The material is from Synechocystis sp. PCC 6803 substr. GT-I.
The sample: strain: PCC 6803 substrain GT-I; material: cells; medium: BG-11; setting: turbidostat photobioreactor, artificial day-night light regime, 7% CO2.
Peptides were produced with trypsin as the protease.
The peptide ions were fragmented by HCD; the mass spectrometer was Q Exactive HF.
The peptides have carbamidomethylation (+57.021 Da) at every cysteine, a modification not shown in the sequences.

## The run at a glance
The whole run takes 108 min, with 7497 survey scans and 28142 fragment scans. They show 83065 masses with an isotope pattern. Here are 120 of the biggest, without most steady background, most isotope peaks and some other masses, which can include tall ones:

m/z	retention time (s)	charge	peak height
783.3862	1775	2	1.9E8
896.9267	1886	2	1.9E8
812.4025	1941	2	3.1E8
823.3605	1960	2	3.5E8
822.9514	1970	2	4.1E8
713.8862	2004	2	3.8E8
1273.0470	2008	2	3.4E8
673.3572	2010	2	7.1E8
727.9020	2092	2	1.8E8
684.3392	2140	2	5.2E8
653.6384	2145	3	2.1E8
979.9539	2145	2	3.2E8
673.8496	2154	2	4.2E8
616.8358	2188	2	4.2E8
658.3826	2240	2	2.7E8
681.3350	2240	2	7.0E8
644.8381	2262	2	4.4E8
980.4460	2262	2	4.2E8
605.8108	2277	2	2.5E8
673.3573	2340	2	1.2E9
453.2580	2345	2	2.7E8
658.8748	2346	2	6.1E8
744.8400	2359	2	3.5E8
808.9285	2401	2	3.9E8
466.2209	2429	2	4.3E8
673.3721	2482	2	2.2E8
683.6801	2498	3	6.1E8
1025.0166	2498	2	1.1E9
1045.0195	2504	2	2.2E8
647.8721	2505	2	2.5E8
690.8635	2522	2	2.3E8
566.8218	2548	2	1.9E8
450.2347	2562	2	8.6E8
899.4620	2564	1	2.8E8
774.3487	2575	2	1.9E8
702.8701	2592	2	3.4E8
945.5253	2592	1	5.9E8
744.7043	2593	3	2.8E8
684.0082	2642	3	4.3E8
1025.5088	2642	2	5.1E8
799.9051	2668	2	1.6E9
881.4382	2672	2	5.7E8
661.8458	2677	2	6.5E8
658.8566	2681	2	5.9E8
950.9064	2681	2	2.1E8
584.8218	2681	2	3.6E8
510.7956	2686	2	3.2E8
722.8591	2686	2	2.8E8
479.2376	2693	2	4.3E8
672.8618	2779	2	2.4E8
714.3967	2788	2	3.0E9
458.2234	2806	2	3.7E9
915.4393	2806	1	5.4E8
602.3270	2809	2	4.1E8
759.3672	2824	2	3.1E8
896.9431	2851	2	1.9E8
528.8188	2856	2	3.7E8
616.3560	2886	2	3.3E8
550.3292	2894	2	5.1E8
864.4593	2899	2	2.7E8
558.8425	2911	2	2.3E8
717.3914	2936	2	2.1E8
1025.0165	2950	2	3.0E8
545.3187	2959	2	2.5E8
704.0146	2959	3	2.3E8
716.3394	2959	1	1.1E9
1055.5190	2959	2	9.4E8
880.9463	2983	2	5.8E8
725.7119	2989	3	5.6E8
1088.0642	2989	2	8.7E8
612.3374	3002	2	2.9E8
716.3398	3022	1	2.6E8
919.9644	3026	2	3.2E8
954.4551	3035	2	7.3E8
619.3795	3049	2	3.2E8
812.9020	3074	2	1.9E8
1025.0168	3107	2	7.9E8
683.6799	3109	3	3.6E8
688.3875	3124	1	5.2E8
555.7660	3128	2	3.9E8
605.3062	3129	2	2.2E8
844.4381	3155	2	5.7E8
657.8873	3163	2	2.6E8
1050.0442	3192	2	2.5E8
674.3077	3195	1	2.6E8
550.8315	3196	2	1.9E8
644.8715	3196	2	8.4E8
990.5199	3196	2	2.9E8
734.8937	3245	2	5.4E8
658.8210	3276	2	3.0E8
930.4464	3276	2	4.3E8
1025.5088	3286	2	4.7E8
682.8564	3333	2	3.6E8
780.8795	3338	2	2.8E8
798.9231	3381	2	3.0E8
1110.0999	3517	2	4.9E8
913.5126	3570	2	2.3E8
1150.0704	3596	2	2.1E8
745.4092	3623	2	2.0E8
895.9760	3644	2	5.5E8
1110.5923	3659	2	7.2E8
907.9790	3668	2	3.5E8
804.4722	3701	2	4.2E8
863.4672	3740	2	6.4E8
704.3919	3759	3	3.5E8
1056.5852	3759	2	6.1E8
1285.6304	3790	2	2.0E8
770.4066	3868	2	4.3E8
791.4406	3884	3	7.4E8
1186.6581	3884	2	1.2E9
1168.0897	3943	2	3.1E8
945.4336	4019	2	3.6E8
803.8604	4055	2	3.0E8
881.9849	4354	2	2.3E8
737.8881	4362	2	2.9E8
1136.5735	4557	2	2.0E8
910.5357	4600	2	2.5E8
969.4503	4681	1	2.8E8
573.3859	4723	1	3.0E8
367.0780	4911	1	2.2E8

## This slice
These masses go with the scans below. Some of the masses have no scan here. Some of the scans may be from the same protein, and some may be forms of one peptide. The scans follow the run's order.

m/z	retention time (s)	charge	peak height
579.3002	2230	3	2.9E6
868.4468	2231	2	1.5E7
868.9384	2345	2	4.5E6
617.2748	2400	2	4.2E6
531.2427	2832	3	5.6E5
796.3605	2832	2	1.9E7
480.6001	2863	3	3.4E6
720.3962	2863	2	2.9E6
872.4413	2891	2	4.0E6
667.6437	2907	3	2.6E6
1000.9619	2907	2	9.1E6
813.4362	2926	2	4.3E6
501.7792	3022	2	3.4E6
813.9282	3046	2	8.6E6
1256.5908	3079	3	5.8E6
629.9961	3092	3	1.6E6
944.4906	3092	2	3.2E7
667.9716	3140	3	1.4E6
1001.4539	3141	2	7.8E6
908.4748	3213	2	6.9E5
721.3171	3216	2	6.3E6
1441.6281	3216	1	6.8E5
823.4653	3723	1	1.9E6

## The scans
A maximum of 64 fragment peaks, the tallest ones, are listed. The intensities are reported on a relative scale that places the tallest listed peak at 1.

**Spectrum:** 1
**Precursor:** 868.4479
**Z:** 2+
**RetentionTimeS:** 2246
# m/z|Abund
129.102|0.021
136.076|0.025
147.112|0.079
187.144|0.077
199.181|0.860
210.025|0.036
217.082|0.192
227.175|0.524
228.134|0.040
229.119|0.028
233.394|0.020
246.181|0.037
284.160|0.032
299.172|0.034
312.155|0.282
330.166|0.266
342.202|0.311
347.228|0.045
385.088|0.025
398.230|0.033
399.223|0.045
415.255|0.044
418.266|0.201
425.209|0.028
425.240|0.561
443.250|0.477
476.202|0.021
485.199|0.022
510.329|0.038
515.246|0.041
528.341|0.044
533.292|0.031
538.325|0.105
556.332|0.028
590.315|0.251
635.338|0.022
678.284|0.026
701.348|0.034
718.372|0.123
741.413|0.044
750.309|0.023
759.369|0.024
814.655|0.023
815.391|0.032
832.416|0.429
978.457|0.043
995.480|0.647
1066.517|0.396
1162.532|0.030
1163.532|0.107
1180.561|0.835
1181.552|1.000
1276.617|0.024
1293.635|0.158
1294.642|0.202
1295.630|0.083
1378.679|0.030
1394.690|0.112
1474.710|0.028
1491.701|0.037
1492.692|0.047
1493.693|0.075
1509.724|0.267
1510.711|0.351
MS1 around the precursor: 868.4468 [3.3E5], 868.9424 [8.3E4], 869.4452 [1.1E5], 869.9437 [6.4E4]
Peak annotations: y1 +K (147.11) | y2 +V (246.18) | y3 +T (347.23) | y4 +A (418.27) | y5 +D (533.29) | y6 +G (590.32) | y7 +Q (718.37) | y8 +N (832.42) | y9 +Y (995.48) | y10 +A (1066.52) | y11 +N (1180.56) | y12 +I (1293.64) | y13 +T (1394.69) | y14 +D (1509.72) | b2 +II (227.18) | b3 +D (342.20) | b4 +T (443.25) | b5 +I (556.33) | b7 +NA (741.41) | y1-H2O (129.10) | y7-NH3 (701.35) | y8-NH3 (815.39) | y9-NH3 (978.46) | y11-NH3 (1163.53) | y12-NH3 (1276.62) | y14-H2O (1491.70) | y14-NH3 (1492.69) | b4-H2O (425.24) | b5-H2O (538.33) | a2 (199.18) | a4 (415.26) | a5 (528.34) | int DT (217.08) | int IN (228.13) | int ID (229.12) | int INA (299.17) | int IDT-H2O (312.16) | int IDT (330.17) | Y immonium (136.08) | y12 isotope (1294.64) | y14-NH3 isotope (1493.69)
First choice: IIDTINAYNQGDATVK [0.99]
Protein: Sll1784 protein (sll1784, P73601)

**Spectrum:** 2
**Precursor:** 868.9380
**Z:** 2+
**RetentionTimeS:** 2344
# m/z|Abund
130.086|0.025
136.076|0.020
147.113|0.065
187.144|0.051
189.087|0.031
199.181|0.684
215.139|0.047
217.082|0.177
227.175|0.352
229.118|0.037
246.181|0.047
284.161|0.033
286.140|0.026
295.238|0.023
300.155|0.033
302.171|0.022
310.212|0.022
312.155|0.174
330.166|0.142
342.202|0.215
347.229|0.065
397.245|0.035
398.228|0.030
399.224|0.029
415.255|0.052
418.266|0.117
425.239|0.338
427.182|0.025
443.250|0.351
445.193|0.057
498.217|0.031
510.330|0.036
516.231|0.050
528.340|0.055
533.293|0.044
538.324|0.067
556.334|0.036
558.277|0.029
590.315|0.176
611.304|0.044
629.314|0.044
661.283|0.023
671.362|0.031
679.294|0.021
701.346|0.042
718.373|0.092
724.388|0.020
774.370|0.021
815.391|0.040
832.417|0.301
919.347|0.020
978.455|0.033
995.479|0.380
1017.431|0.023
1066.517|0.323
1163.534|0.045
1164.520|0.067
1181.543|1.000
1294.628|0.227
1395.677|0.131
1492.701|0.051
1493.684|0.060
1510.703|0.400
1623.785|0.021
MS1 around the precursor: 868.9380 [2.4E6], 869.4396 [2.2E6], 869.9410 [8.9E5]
Against scan 1, this peptide measures about 0.98 Da heavier. The peaks in common include that scan's y3, y4, y5, y6, y7, y8, y9 and y10. Moved by the same mass: that scan's y11 to 1181.54, y12 to 1294.63, y13 to 1395.68, y14 to 1510.70.
Peak annotations: y1 +K (147.11) | y2 +V (246.18) | y3 +T (347.23) | y4 +A (418.27) | y5 +D (533.29) | y6 +G (590.32) | y7 +Q (718.37) | y8 +N (832.42) | y9 +Y (995.48) | y10 +A (1066.52) | y11 +N[+0.9840] (1181.54) | y12 +I (1294.63) | y13 +T (1395.68) | y14 +D (1510.70) | y15 +I (1623.79) | b2 +II (227.18) | b3 +D (342.20) | b4 +T (443.25) | b5 +I (556.33) | b6 +N[+0.9840] (671.36) | y1-NH3 (130.09) | y7-NH3 (701.35) | y8-NH3 (815.39) | y9-NH3 (978.46) | y11-H2O (1163.53) | y11-NH3 (1164.52) | y14-H2O (1492.70) | y14-NH3 (1493.68) | b4-H2O (425.24) | b5-H2O (538.32) | b7-H2O (724.39) | a2 (199.18) | a4 (415.26) | a5 (528.34) | int TI-CO (187.14) | int DT-CO (189.09) | int TI (215.14) | int DT (217.08) | int ID (229.12) | int IN[+0.9840]A (300.16) | int IDT-H2O (312.16) | int IDT (330.17) | int DTIN[+0.9840] (445.19) | Y immonium (136.08)
First choice: IIDTIN[+0.9840]AYNQGDATVK [0.99]
Protein: Sll1784 protein (sll1784, P73601)

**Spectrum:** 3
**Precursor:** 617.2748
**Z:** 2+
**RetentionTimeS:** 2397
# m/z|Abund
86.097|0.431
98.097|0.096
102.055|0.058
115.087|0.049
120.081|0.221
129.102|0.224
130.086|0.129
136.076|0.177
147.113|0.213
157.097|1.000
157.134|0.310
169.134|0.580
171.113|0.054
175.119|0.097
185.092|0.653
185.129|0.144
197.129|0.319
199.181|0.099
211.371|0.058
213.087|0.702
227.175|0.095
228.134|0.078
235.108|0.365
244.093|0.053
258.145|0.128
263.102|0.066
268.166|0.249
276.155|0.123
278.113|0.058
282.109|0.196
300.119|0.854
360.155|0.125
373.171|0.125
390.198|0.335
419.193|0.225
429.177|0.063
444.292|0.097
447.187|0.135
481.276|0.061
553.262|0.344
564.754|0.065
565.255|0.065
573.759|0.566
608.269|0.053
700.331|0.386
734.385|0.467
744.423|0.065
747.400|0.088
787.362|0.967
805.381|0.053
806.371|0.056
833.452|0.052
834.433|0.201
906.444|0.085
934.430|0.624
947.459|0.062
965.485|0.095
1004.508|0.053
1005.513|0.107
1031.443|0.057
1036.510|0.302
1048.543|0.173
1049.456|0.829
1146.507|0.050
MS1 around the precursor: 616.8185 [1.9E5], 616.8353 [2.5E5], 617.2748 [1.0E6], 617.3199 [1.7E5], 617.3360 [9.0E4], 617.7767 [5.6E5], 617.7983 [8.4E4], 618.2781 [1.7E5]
Peak annotations: y1 +K (147.11) | y2 +E (276.16) | y3 +N (390.20) | y4 +Y (553.26) | y5 +F (700.33) | y6 +S (787.36) | y7 +F (934.43) | y8 +D (1049.46) | y9 +P (1146.51) | y9^2+ (573.76) | b2 +SP (185.09) | b3 +D (300.12) | b4 +F (447.19) | y1-H2O (129.10) | y1-NH3 (130.09) | y2-H2O (258.15) | y3-NH3 (373.17) | y8-H2O (1031.44) | y9-H2O^2+ (564.75) | b3-H2O (282.11) | b4-H2O (429.18) | a2 (157.10) | a4 (419.19) | parent-H2O^2+ (608.27) | int PD (213.09) | int FS (235.11) | int NE (244.09) | int DF (263.10) | int YN (278.11) | int PDF (360.16) | E immonium (102.06) | F immonium (120.08) | Y immonium (136.08) | y9-H2O^2+ isotope (565.26)
First choice: SPDFSFYNEK [0.99]
Protein: Glucose-1-phosphate adenylyltransferase (glgC, P52415)

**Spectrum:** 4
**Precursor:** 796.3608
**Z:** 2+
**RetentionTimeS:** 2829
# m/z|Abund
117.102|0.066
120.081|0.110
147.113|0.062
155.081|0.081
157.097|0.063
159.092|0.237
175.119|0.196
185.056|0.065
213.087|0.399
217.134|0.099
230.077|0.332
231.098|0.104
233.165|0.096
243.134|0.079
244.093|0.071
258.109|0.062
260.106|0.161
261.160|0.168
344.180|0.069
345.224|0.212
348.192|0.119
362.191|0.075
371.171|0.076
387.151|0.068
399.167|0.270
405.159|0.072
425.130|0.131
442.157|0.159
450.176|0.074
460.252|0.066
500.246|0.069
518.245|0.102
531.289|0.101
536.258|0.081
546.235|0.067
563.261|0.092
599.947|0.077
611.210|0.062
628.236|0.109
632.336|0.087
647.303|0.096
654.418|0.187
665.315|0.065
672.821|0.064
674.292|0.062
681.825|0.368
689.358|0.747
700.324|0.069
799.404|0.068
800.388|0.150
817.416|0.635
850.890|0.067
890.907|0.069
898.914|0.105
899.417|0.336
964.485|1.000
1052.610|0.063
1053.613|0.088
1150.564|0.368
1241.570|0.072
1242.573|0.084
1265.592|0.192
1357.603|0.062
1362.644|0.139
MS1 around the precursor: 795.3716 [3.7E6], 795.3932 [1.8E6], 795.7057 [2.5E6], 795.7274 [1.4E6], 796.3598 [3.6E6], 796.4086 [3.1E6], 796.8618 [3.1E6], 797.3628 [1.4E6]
Peak annotations: y1 +R (175.12) | y3 +AV (345.22) | y4 +D (460.25) | y5 +A (531.29) | y6 +T (632.34) | y7 +G (689.36) | y8 +Q (817.42) | y9 +F (964.49) | y10 +W (1150.56) | y11 +D (1265.59) | y12 +P (1362.64) | y12^2+ (681.83) | b2 +DN (230.08) | b4 +PD (442.16) | b5 +W (628.24) | y8-H2O (799.40) | y8-NH3 (800.39) | y12-H2O^2+ (672.82) | b4-NH3 (425.13) | b5-NH3 (611.21) | int PD (213.09) | int ADA (258.11) | int PDW (399.17) | int PDWF (546.24) | int PDWFQ (674.29) | F immonium (120.08) | W immonium (159.09)
First choice: DNPDWFQGTADAVR [0.99]
Protein: Glucose-1-phosphate adenylyltransferase (glgC, P52415)

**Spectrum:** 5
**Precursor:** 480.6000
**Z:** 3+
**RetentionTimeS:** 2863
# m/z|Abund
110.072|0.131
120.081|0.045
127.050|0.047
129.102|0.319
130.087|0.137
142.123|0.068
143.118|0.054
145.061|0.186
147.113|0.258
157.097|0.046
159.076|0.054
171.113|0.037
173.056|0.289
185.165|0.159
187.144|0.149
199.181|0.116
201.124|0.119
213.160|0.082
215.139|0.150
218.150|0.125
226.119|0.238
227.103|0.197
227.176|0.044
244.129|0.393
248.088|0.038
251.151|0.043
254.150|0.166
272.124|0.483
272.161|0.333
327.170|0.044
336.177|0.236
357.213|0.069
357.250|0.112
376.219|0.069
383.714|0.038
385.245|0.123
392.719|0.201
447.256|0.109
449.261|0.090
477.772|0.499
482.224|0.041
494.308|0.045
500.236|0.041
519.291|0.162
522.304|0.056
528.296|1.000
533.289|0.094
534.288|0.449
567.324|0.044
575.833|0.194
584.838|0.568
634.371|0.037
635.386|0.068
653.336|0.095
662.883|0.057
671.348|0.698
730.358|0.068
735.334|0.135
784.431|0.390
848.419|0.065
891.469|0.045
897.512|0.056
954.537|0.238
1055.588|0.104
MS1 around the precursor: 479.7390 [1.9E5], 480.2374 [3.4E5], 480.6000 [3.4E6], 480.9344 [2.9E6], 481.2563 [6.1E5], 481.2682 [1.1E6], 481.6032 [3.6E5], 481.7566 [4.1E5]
Peak annotations: y1 +K (147.11) | y2 +A (218.15) | y4 +GT (376.22) | y5 +A (447.26) | y6 +S (534.29) | y7 +H (671.35) | y7^2+ (336.18) | y8 +L (784.43) | y8^2+ (392.72) | y9 +L (897.51) | y9^2+ (449.26) | y10 +G (954.54) | y10^2+ (477.77) | y11 +T (1055.59) | y11^2+ (528.30) | y12^2+ +L (584.84) | y13^2+ +V (634.37) | y14^2+ +G (662.88) | b2 +N[+0.9840]G (173.06) | b3 +V (272.12) | y1-H2O (129.10) | y1-NH3 (130.09) | y2-NH3 (201.12) | y7-H2O (653.34) | y7-H2O^2+ (327.17) | y8-H2O^2+ (383.71) | y11-H2O^2+ (519.29) | y12-H2O^2+ (575.83) | a2 (145.06) | a3 (244.13) | int GL-CO (143.12) | int GV (157.10) | int TG (159.08) | int GL (171.11) | int VL-CO (185.17) | int LT-CO (187.14) | int LL-CO (199.18) | int VL (213.16) | int LT (215.14) | int LL (227.18) | int LH (251.15) | int LTG-H2O (254.15) | int LTG (272.16) | int LTGL (385.25) | H immonium (110.07)
First choice: N[+0.9840]GVLTGLLHSAGTAK [0.99]
Protein: Sll0887 protein (sll0887, Q55361)

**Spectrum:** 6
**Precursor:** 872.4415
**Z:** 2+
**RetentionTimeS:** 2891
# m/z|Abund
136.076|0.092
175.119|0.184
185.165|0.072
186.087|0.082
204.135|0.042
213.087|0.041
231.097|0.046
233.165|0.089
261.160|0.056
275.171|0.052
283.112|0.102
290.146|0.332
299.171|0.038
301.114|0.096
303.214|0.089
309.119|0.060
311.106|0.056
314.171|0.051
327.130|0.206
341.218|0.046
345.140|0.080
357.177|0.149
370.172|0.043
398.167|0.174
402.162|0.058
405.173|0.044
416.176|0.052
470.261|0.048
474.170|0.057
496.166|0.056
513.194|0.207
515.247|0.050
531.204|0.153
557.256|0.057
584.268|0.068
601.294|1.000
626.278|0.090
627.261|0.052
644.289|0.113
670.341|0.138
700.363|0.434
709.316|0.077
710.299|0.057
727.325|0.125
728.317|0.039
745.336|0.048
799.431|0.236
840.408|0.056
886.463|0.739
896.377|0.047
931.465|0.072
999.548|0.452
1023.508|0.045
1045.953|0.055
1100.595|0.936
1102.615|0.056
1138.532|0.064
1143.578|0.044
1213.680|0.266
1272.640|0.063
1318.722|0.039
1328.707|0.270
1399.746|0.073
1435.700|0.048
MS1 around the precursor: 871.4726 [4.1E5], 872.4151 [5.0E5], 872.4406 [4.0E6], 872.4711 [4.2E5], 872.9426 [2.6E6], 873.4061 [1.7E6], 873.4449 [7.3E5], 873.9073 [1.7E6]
Peak annotations: y1 +R (175.12) | y2 +D (290.15) | y3 +D (405.17) | y5 +PV (601.29) | y6 +V (700.36) | y7 +V (799.43) | y8 +S (886.46) | y9 +L (999.55) | y10 +T (1100.60) | y11 +I (1213.68) | y12 +D (1328.71) | y13 +A (1399.75) | b2 +ET (231.10) | b3 +N (345.14) | b4 +A (416.18) | b5 +D (531.20) | b6 +I (644.29) | b7 +T (745.34) | y5-NH3 (584.27) | b2-H2O (213.09) | b3-H2O (327.13) | b4-H2O (398.17) | b5-H2O (513.19) | b6-H2O (626.28) | b6-NH3 (627.26) | b7-H2O (727.33) | b7-NH3 (728.32) | b8-H2O (840.41) | int NA (186.09) | int NAD (301.11) | int TNAD (402.16)
First choice: ETNADITLSVVPVDDR [0.99]
Protein: Glucose-1-phosphate adenylyltransferase (glgC, P52415)
Another precursor seems to contribute: M[+15.9949]YYDQDANLDLLAGK (2+, m/z 873.41): y2 (204.14) | y3 (275.17) | b2 (311.11) | b3 (474.17) | y12 (1272.64) | y13 (1435.70)

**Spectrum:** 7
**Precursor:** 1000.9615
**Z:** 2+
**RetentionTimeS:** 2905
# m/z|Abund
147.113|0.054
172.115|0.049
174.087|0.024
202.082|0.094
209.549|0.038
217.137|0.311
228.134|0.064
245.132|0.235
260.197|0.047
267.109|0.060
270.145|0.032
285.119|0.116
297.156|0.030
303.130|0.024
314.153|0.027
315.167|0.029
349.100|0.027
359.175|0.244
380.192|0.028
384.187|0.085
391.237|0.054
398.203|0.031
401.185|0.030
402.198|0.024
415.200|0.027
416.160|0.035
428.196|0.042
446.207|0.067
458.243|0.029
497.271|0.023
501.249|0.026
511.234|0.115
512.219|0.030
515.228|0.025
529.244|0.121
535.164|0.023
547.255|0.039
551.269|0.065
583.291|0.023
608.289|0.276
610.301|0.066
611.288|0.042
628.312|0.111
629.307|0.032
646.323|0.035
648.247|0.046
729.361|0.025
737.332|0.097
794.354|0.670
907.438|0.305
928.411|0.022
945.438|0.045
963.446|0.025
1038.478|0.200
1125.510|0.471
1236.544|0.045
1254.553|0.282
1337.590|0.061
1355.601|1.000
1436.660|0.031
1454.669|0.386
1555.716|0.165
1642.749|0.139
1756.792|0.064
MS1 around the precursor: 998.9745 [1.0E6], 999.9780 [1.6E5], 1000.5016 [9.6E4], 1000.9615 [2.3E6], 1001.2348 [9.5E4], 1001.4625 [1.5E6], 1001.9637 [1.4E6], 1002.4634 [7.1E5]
Peak annotations: y1 +K (147.11) | y2 +I (260.20) | y3 +M (391.24) | y4 +C (551.27) | y5 +G (608.29) | y6 +E (737.33) | y7 +G (794.35) | y8 +I (907.44) | y9 +M (1038.48) | y10 +S (1125.51) | y11 +E (1254.55) | y12 +T (1355.60) | y13 +V (1454.67) | y14 +T (1555.72) | y15 +S (1642.75) | y16 +N (1756.79) | b2 +ML (245.13) | b3 +N (359.18) | b4 +S (446.21) | b5 +T (547.26) | b6 +V (646.32) | b9 +TES (963.45) | y9-NH3^2+ (511.23) | y11-H2O (1236.54) | y12-H2O (1337.59) | y13-H2O (1436.66) | b4-H2O (428.20) | b5-H2O (529.24) | b6-H2O (628.31) | b7-H2O (729.36) | b9-H2O (945.44) | a2 (217.14) | int NS-CO (174.09) | int NS (202.08) | int LN (228.13) | int NST-H2O (285.12) | int LNS-H2O (297.16) | int NST (303.13) | int LNS (315.17) | int GCM (349.10) | int NSTV (402.20)
First choice: MLNSTVTESMIGEGCMIK [0.99]
Protein: Glucose-1-phosphate adenylyltransferase (glgC, P52415)

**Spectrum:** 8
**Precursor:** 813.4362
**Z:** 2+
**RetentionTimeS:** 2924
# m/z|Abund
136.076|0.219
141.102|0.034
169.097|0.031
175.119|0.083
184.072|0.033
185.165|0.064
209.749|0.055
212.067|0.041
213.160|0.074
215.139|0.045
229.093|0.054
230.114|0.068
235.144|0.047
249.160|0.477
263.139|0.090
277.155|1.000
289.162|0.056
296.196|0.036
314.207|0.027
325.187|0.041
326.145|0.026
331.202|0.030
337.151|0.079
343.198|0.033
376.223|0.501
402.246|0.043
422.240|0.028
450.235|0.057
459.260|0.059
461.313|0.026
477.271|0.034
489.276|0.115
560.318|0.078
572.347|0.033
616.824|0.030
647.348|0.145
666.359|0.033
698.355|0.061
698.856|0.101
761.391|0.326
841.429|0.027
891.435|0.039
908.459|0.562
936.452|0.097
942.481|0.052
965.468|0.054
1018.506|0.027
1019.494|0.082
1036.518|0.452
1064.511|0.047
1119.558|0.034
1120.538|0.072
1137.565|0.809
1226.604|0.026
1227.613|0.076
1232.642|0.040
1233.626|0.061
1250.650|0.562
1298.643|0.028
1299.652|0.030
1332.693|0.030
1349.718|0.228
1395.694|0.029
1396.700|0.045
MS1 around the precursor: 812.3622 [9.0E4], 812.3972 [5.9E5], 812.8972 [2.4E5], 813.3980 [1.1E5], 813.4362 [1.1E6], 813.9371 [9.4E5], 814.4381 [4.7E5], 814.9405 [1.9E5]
Peak annotations: y1 +R (175.12) | y2 +N (289.16) | y3 +L (402.25) | y4 +S (489.28) | y5 +A (560.32) | y6 +S (647.35) | y7 +N (761.39) | y8 +F (908.46) | y9 +Q (1036.52) | y10 +T (1137.57) | y11 +L (1250.65) | y12 +V (1349.72) | b2 +IY (277.16) | b3 +V (376.22) | y8-NH3 (891.44) | y9-H2O (1018.51) | y9-NH3 (1019.49) | y10-H2O (1119.56) | y10-NH3 (1120.54) | y11-H2O (1232.64) | y11-NH3 (1233.63) | y11-H2O^2+ (616.82) | y12-NH3 (1332.69) | y12-H2O^2+ (666.36) | b5-H2O (572.35) | a2 (249.16) | int VL-CO (185.17) | int VL (213.16) | int LT (215.14) | int TQ (230.11) | int YV-CO (235.14) | int YV (263.14) | int VLT-H2O (296.20) | int VLT (314.21) | int LTQ-H2O (325.19) | int LTQ (343.20) | int YVLT (477.27) | Y immonium (136.08)
First choice: IYVLTQFNSASLNR [0.99]
Protein: Glucose-1-phosphate adenylyltransferase (glgC, P52415)

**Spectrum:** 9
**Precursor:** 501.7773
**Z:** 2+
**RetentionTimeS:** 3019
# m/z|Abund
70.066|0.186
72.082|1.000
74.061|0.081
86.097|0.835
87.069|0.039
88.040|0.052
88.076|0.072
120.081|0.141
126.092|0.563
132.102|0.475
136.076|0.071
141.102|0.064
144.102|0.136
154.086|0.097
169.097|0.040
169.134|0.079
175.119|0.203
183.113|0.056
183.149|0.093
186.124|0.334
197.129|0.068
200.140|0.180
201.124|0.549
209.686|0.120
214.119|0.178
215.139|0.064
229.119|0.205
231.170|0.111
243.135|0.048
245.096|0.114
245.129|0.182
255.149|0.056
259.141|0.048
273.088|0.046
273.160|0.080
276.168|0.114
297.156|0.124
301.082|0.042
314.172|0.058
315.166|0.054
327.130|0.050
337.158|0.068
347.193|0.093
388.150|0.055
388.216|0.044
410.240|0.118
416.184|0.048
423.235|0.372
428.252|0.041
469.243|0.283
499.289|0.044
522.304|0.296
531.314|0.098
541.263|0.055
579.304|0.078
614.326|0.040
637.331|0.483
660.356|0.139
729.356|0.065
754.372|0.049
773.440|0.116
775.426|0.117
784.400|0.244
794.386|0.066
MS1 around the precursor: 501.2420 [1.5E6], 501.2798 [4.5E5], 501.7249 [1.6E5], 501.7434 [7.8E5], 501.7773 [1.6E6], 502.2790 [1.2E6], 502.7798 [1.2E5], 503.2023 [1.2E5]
Peak annotations: y1 +I (132.10) | y2 +V (231.17) | b2 +NV (214.12) | b3 +T (315.17) | b4 +I (428.25) | b5 +A (499.29) | b3-H2O (297.16) | b4-H2O (410.24) | b8-H2O (754.37) | a2 (186.12) | V immonium (72.08) | T immonium (74.06) | L/I immonium (86.10) | D immonium (88.04)
First choice: NVTIADGTVI [0.99]
Protein: Glucose-1-phosphate adenylyltransferase (glgC, P52415)

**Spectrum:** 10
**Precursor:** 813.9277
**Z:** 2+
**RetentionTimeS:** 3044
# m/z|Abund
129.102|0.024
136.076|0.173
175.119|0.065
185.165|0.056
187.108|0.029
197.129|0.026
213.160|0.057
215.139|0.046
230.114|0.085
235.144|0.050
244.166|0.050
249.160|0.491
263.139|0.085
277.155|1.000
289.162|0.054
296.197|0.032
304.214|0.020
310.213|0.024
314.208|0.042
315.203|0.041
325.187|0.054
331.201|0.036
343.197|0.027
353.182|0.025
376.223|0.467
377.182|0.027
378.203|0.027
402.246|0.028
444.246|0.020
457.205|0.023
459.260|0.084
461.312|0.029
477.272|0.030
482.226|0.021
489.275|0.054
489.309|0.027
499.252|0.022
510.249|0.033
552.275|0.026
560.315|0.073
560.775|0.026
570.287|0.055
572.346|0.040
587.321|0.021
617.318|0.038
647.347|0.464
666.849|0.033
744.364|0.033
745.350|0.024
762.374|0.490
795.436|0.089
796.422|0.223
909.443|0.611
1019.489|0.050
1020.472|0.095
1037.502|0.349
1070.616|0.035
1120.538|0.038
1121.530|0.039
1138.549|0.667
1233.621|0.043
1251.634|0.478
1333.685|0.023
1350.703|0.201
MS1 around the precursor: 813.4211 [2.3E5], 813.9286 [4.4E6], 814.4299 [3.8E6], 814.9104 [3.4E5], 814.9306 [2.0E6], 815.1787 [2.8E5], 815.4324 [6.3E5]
Relative to scan 8, the neutral mass is about 0.98 Da heavier. Shared peaks include that scan's b2, b3, y1, y2, y3, y4, y5 and y6. Shifted by that mass: that scan's y7 to 762.37, y8 to 909.44, y9 to 1037.50, y10 to 1138.55, y11 to 1251.63.
Peak annotations: y1 +R (175.12) | y2 +N (289.16) | y3 +L (402.25) | y4 +S (489.28) | y5 +A (560.32) | y6 +S (647.35) | y7 +N[+0.9840] (762.37) | y8 +F (909.44) | y9 +Q (1037.50) | y10 +T (1138.55) | y11 +L (1251.63) | y12 +V (1350.70) | b2 +IY (277.16) | b3 +V (376.22) | b4 +L (489.31) | y7-H2O (744.36) | y7-NH3 (745.35) | y9-H2O (1019.49) | y9-NH3 (1020.47) | y9-H2O^2+ (510.25) | y10-H2O (1120.54) | y10-H2O^2+ (560.78) | y11-H2O (1233.62) | y11-H2O^2+ (617.32) | y12-NH3 (1333.69) | y12-H2O^2+ (666.85) | b5-H2O (572.35) | a2 (249.16) | a4 (461.31) | int VL-CO (185.17) | int LT-H2O (197.13) | int VL (213.16) | int LT (215.14) | int TQ (230.11) | int YV-CO (235.14) | int YV (263.14) | int VLT-H2O (296.20) | int VLT (314.21) | int LTQ-H2O (325.19) | int LTQ (343.20) | int TQF (377.18) | int YVLT (477.27) | Y immonium (136.08)
First choice: IYVLTQFN[+0.9840]SASLNR [0.99]
Protein: Glucose-1-phosphate adenylyltransferase (glgC, P52415)

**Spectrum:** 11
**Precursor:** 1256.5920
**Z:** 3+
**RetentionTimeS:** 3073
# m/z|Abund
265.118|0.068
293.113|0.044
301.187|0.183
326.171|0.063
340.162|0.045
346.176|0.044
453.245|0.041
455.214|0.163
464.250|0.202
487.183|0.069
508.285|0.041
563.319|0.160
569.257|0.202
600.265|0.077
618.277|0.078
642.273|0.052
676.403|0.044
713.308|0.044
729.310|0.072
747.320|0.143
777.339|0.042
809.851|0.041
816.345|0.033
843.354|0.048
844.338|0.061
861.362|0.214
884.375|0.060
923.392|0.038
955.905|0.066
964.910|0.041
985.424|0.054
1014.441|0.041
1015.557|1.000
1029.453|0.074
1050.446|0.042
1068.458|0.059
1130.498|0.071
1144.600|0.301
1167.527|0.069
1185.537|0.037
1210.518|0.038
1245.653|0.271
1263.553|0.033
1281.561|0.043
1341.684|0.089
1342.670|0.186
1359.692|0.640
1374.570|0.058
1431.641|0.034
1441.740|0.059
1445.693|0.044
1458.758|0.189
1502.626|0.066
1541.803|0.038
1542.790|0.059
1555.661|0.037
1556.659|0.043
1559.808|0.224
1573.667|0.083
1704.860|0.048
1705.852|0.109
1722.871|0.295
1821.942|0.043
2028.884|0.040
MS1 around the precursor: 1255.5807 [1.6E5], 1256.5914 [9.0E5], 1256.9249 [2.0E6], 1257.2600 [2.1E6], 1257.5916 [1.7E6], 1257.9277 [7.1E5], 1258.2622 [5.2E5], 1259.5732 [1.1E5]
Peak annotations: y3 +GPK (301.19) | y4 +Y (464.25) | y5 +V (563.32) | y6 +I (676.40) | y9 +PNQ (1015.56) | y9^2+ (508.29) | y10 +E (1144.60) | y11 +T (1245.65) | y12 +N (1359.69) | y13 +V (1458.76) | y14 +T (1559.81) | y15 +Y (1722.87) | y16 +V (1821.94) | b2 +EY (293.11) | b5 +PDL (618.28) | b6 +E (747.32) | b7 +N (861.36) | b9 +PA (1029.45) | b10 +T (1130.50) | b12 +DE (1374.57) | b13 +Q (1502.63) | b14 +A (1573.67) | y12-H2O (1341.68) | y12-NH3 (1342.67) | y13-NH3 (1441.74) | y14-H2O (1541.80) | y14-NH3 (1542.79) | y15-H2O (1704.86) | y15-NH3 (1705.85) | y27-NH3^2+ (1445.69) | b4-H2O (487.18) | b5-H2O (600.27) | b6-H2O (729.31) | b7-H2O (843.35) | b7-NH3 (844.34) | b14-H2O (1555.66) | b19-NH3 (2028.88) | a2 (265.12) | int PDL (326.17) | int PNQ (340.16) | int PNQI (453.25) | int PDLE (455.21) | int PDLEN (569.26) | int PATDEQ (642.27) | b14-H2O isotope (1556.66)
First choice: EYPDLENPATDEQAGNTTVYTVNTEPNQIVYGPK [0.99]
Protein: Sll1784 protein (sll1784, P73601)

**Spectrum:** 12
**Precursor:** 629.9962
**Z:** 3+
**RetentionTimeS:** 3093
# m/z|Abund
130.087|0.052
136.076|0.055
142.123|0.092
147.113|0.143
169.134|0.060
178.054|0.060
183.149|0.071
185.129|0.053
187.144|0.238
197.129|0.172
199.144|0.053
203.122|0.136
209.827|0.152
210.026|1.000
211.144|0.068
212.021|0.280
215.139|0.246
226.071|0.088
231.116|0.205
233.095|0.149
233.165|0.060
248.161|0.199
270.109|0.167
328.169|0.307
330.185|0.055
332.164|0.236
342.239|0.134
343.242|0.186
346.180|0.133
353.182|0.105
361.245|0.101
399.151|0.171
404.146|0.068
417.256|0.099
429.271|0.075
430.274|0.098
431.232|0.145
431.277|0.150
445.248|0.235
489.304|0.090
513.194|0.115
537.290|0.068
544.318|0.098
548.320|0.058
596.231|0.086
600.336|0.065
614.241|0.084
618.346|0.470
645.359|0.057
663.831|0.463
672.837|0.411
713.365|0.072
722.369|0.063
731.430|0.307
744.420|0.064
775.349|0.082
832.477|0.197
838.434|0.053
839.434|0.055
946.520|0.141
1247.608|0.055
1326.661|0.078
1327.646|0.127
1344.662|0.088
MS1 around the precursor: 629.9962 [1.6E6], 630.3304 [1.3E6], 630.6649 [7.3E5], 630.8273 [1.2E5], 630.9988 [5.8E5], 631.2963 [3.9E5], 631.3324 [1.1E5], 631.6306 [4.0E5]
Peak annotations: y1 +K (147.11) | y2 +T (248.16) | y3 +L (361.25) | y4 +Q (489.30) | y5 +E (618.35) | y6 +I (731.43) | y7 +T (832.48) | y8 +N (946.52) | y11 +GDE (1247.61) | y12 +P (1344.66) | y12^2+ (672.84) | y13^2+ +V (722.37) | b2 +IT (215.14) | b3 +M (346.18) | b4 +V (445.25) | b5 +V (544.32) | y1-NH3 (130.09) | y5-H2O (600.34) | y12-H2O (1326.66) | y12-NH3 (1327.65) | y12-H2O^2+ (663.83) | y13-H2O^2+ (713.37) | b2-H2O (197.13) | b3-H2O (328.17) | a2 (187.14) | a4 (417.26) | int VV (199.14) | int MV-CO (203.12) | int MV (231.12) | int TM (233.10) | int PGD (270.11) | int MVV (330.19) | int TMV (332.16) | int PGDE (399.15) | int TMVV (431.23) | int PGDEN (513.19) | int PGDENT (614.24)
First choice: ITMVVPGDENTIEQLTK [0.99]
Protein: Acetolactate synthase small subunit (ilvH, Q55141)

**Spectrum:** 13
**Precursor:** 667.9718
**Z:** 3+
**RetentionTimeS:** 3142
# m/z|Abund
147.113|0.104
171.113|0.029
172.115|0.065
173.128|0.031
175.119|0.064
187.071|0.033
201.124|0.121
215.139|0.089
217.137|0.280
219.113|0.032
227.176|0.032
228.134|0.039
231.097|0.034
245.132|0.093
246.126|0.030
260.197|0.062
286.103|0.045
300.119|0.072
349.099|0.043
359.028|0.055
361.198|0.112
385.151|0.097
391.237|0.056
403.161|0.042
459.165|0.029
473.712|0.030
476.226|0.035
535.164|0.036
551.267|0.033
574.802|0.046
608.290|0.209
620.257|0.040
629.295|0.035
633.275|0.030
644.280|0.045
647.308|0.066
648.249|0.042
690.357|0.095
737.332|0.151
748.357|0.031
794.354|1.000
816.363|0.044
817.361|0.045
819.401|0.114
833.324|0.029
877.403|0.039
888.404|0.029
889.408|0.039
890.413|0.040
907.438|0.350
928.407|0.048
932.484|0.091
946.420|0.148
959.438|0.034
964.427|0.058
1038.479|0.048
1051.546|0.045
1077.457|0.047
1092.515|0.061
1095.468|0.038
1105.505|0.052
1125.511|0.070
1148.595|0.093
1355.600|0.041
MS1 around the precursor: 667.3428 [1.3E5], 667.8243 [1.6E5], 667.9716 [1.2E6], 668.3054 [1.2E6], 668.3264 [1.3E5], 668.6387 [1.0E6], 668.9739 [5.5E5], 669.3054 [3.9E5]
Against scan 7, the neutral mass is about 0.99 Da heavier. Recurring here: that scan's y4, y5, y6, y7, y8, y9, y10 and y12. Shifted by that mass: that scan's b6 to 647.31, b9 to 964.43.
Peak annotations: y1 +K (147.11) | y2 +I (260.20) | y3 +M (391.24) | y4 +C (551.27) | y5 +G (608.29) | y6 +E (737.33) | y7 +G (794.35) | y8 +I (907.44) | y9 +M (1038.48) | y10 +S (1125.51) | y12 +TE (1355.60) | b2 +ML (245.13) | b6 (647.31) | b7 +T (748.36) | b8 +E (877.40) | b9 +S (964.43) | b10 +M (1095.47) | y8-NH3 (890.41) | b6-H2O (629.30) | b9-H2O (946.42) | b10-H2O (1077.46) | a2 (217.14) | int IG (171.11) | int TV-CO (173.13) | int GE (187.07) | int TV (201.12) | int TE (231.10) | int GCM (349.10)
First choice: MLN[+0.9840]STVTESMIGEGCMIK [0.95]
Protein: Glucose-1-phosphate adenylyltransferase (glgC, P52415)

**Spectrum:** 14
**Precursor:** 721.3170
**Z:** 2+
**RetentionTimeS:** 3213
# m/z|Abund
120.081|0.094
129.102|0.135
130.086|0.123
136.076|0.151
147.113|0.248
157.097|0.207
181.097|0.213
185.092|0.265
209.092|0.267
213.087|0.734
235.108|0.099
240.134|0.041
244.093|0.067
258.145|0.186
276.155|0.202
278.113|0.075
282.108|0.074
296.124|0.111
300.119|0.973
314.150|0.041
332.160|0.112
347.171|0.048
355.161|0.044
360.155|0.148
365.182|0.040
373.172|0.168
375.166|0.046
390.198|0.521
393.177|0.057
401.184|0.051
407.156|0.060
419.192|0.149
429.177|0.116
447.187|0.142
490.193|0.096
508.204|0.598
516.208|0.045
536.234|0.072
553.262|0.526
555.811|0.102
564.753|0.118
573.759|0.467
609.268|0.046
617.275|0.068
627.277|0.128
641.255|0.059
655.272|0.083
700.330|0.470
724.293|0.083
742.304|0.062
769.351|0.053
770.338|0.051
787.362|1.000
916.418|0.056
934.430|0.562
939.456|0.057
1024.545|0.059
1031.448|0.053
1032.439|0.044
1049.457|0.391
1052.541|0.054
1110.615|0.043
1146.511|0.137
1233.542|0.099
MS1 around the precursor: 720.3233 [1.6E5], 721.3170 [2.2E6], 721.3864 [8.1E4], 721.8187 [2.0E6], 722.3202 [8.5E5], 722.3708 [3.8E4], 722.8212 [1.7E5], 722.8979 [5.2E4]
Relative to scan 3, this peptide measures about 208.08 Da heavier. Shared peaks include scan 3's y3, y4, y5, y6, y7, y8, y9 and y9^2+. Shifted by that mass: scan 3's b2 to 393.18 (b4 here), b3 to 508.20 (b5 here), b4 to 655.27 (b6 here).
Peak annotations: y1 +K (147.11) | y2 +E (276.16) | y3 +N (390.20) | y4 +Y (553.26) | y5 +F (700.33) | y6 +S (787.36) | y7 +F (934.43) | y8 +D (1049.46) | y9 +P (1146.51) | y9^2+ (573.76) | y10 +S (1233.54) | y10^2+ (617.28) | b2 +[-17.0265]-QP (209.09) | b3 +S (296.12) | b4 +P (393.18) | b5 +D (508.20) | b6 +F (655.27) | b7 +S (742.30) | y1-H2O (129.10) | y1-NH3 (130.09) | y2-H2O (258.15) | y3-NH3 (373.17) | y4-NH3 (536.23) | y6-H2O (769.35) | y6-NH3 (770.34) | y7-H2O (916.42) | y8-H2O (1031.45) | y8-NH3 (1032.44) | y9-H2O^2+ (564.75) | b3-H2O (278.11) | b4-H2O (375.17) | b5-H2O (490.19) | b7-H2O (724.29) | a2 (181.10) | a4 (365.18) | a6 (627.28) | int PS-CO (157.10) | int PS (185.09) | int PD (213.09) | int FS (235.11) | int NE (244.09) | int SPD-H2O (282.11) | int SPD (300.12) | int PDF (360.16) | int YNE (407.16) | int SPDF (447.19) | F immonium (120.08) | Y immonium (136.08)
First choice: [-17.0265]-QPSPDFSFYNEK [0.99]
Protein: Glucose-1-phosphate adenylyltransferase (glgC, P52415)

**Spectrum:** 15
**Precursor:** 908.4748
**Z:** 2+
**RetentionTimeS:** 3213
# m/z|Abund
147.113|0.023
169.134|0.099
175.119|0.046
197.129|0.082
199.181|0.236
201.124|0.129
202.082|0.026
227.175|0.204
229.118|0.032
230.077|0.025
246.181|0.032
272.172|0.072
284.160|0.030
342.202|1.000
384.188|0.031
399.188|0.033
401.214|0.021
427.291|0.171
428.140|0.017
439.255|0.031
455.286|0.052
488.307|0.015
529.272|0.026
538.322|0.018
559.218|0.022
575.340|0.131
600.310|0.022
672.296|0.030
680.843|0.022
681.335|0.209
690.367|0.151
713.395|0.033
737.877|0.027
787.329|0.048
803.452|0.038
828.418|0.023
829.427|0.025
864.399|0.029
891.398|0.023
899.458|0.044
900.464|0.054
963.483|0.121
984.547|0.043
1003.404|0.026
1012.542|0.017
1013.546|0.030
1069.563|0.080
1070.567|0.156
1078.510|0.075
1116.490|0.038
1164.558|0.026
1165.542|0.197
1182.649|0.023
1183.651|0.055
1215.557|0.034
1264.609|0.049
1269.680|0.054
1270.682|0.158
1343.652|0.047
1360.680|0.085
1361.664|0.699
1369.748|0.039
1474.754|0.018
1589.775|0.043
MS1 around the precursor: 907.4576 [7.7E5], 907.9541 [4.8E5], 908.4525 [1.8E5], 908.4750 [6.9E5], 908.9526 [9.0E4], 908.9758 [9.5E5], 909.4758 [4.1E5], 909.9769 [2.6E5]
Peak annotations: y1 +K (147.11) | y2 +V (246.18) | y4 +EI (488.31) | y5 +S (575.34) | y6 +N[+0.9840] (690.37) | y7 +I (803.45) | y8 +C (963.48) | y9 +N[+0.9840] (1078.51) | y10 +S (1165.54) | y11 +V (1264.61) | y12 +P (1361.66) | y12^2+ (681.34) | y13 +I (1474.75) | y13^2+ (737.88) | y14 +D (1589.78) | b2 +LI (227.18) | b3 +D (342.20) | b4 +I (455.29) | y12-H2O (1343.65) | a2 (199.18) | a4 (427.29) | int PV-CO (169.13) | int PV (197.13) | int ID-CO (201.12) | int ID (229.12) | int PVS (284.16) | int PVSN[+0.9840] (399.19) | int IDIP (439.26) | int PVSN[+0.9840]C (559.22)
First choice: LIDIPVSN[+0.9840]CIN[+0.9840]SEIVK [0.99]
Protein: Glucose-1-phosphate adenylyltransferase (glgC, P52415)

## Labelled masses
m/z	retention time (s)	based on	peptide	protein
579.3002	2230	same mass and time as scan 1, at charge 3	IIDTINAYNQGDATVK	Sll1784 protein (P73601)
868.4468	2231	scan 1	IIDTINAYNQGDATVK	Sll1784 protein (P73601)
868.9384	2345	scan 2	IIDTIN[+0.9840]AYNQGDATVK	Sll1784 protein (P73601)
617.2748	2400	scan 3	SPDFSFYNEK	glgC
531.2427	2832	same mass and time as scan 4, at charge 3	DNPDWFQGTADAVR	glgC
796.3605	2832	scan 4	DNPDWFQGTADAVR	glgC
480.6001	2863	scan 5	N[+0.9840]GVLTGLLHSAGTAK	Sll0887 protein (Q55361)
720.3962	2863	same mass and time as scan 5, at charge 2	N[+0.9840]GVLTGLLHSAGTAK	Sll0887 protein (Q55361)
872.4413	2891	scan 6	ETNADITLSVVPVDDR	glgC
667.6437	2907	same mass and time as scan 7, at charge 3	MLNSTVTESMIGEGCMIK	glgC
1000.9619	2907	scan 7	MLNSTVTESMIGEGCMIK	glgC
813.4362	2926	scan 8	IYVLTQFNSASLNR	glgC
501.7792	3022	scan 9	NVTIADGTVI	glgC
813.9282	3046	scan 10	IYVLTQFN[+0.9840]SASLNR	glgC
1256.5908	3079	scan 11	EYPDLENPATDEQAGNTTVYTVNTEPNQIVYGPK	Sll1784 protein (P73601)
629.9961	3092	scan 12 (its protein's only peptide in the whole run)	ITMVVPGDENTIEQLTK	ilvH (rests on one peptide)
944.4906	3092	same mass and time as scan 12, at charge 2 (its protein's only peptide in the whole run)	ITMVVPGDENTIEQLTK	ilvH (rests on one peptide)
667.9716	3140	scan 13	MLN[+0.9840]STVTESMIGEGCMIK	glgC
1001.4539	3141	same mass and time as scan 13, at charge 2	MLN[+0.9840]STVTESMIGEGCMIK	glgC
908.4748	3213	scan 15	LIDIPVSN[+0.9840]CIN[+0.9840]SEIVK	glgC
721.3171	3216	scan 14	[-17.0265]-QPSPDFSFYNEK	glgC
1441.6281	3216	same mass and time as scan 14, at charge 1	[-17.0265]-QPSPDFSFYNEK	glgC
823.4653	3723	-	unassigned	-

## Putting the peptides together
- Scans 1, 2 and 11: 2 peptides of Sll1784 protein (sll1784, P73601). These scans cover residues 111-144 and 250-265 of its 267 residues.
- Scans 3, 4, 6, 7, 8, 9, 10, 13, 14 and 15: 8 peptides of Glucose-1-phosphate adenylyltransferase (glgC, P52415). These scans cover residues 47-76, 102-115, 151-166, 285-296, 311-328 and 430-439 of its 439 residues.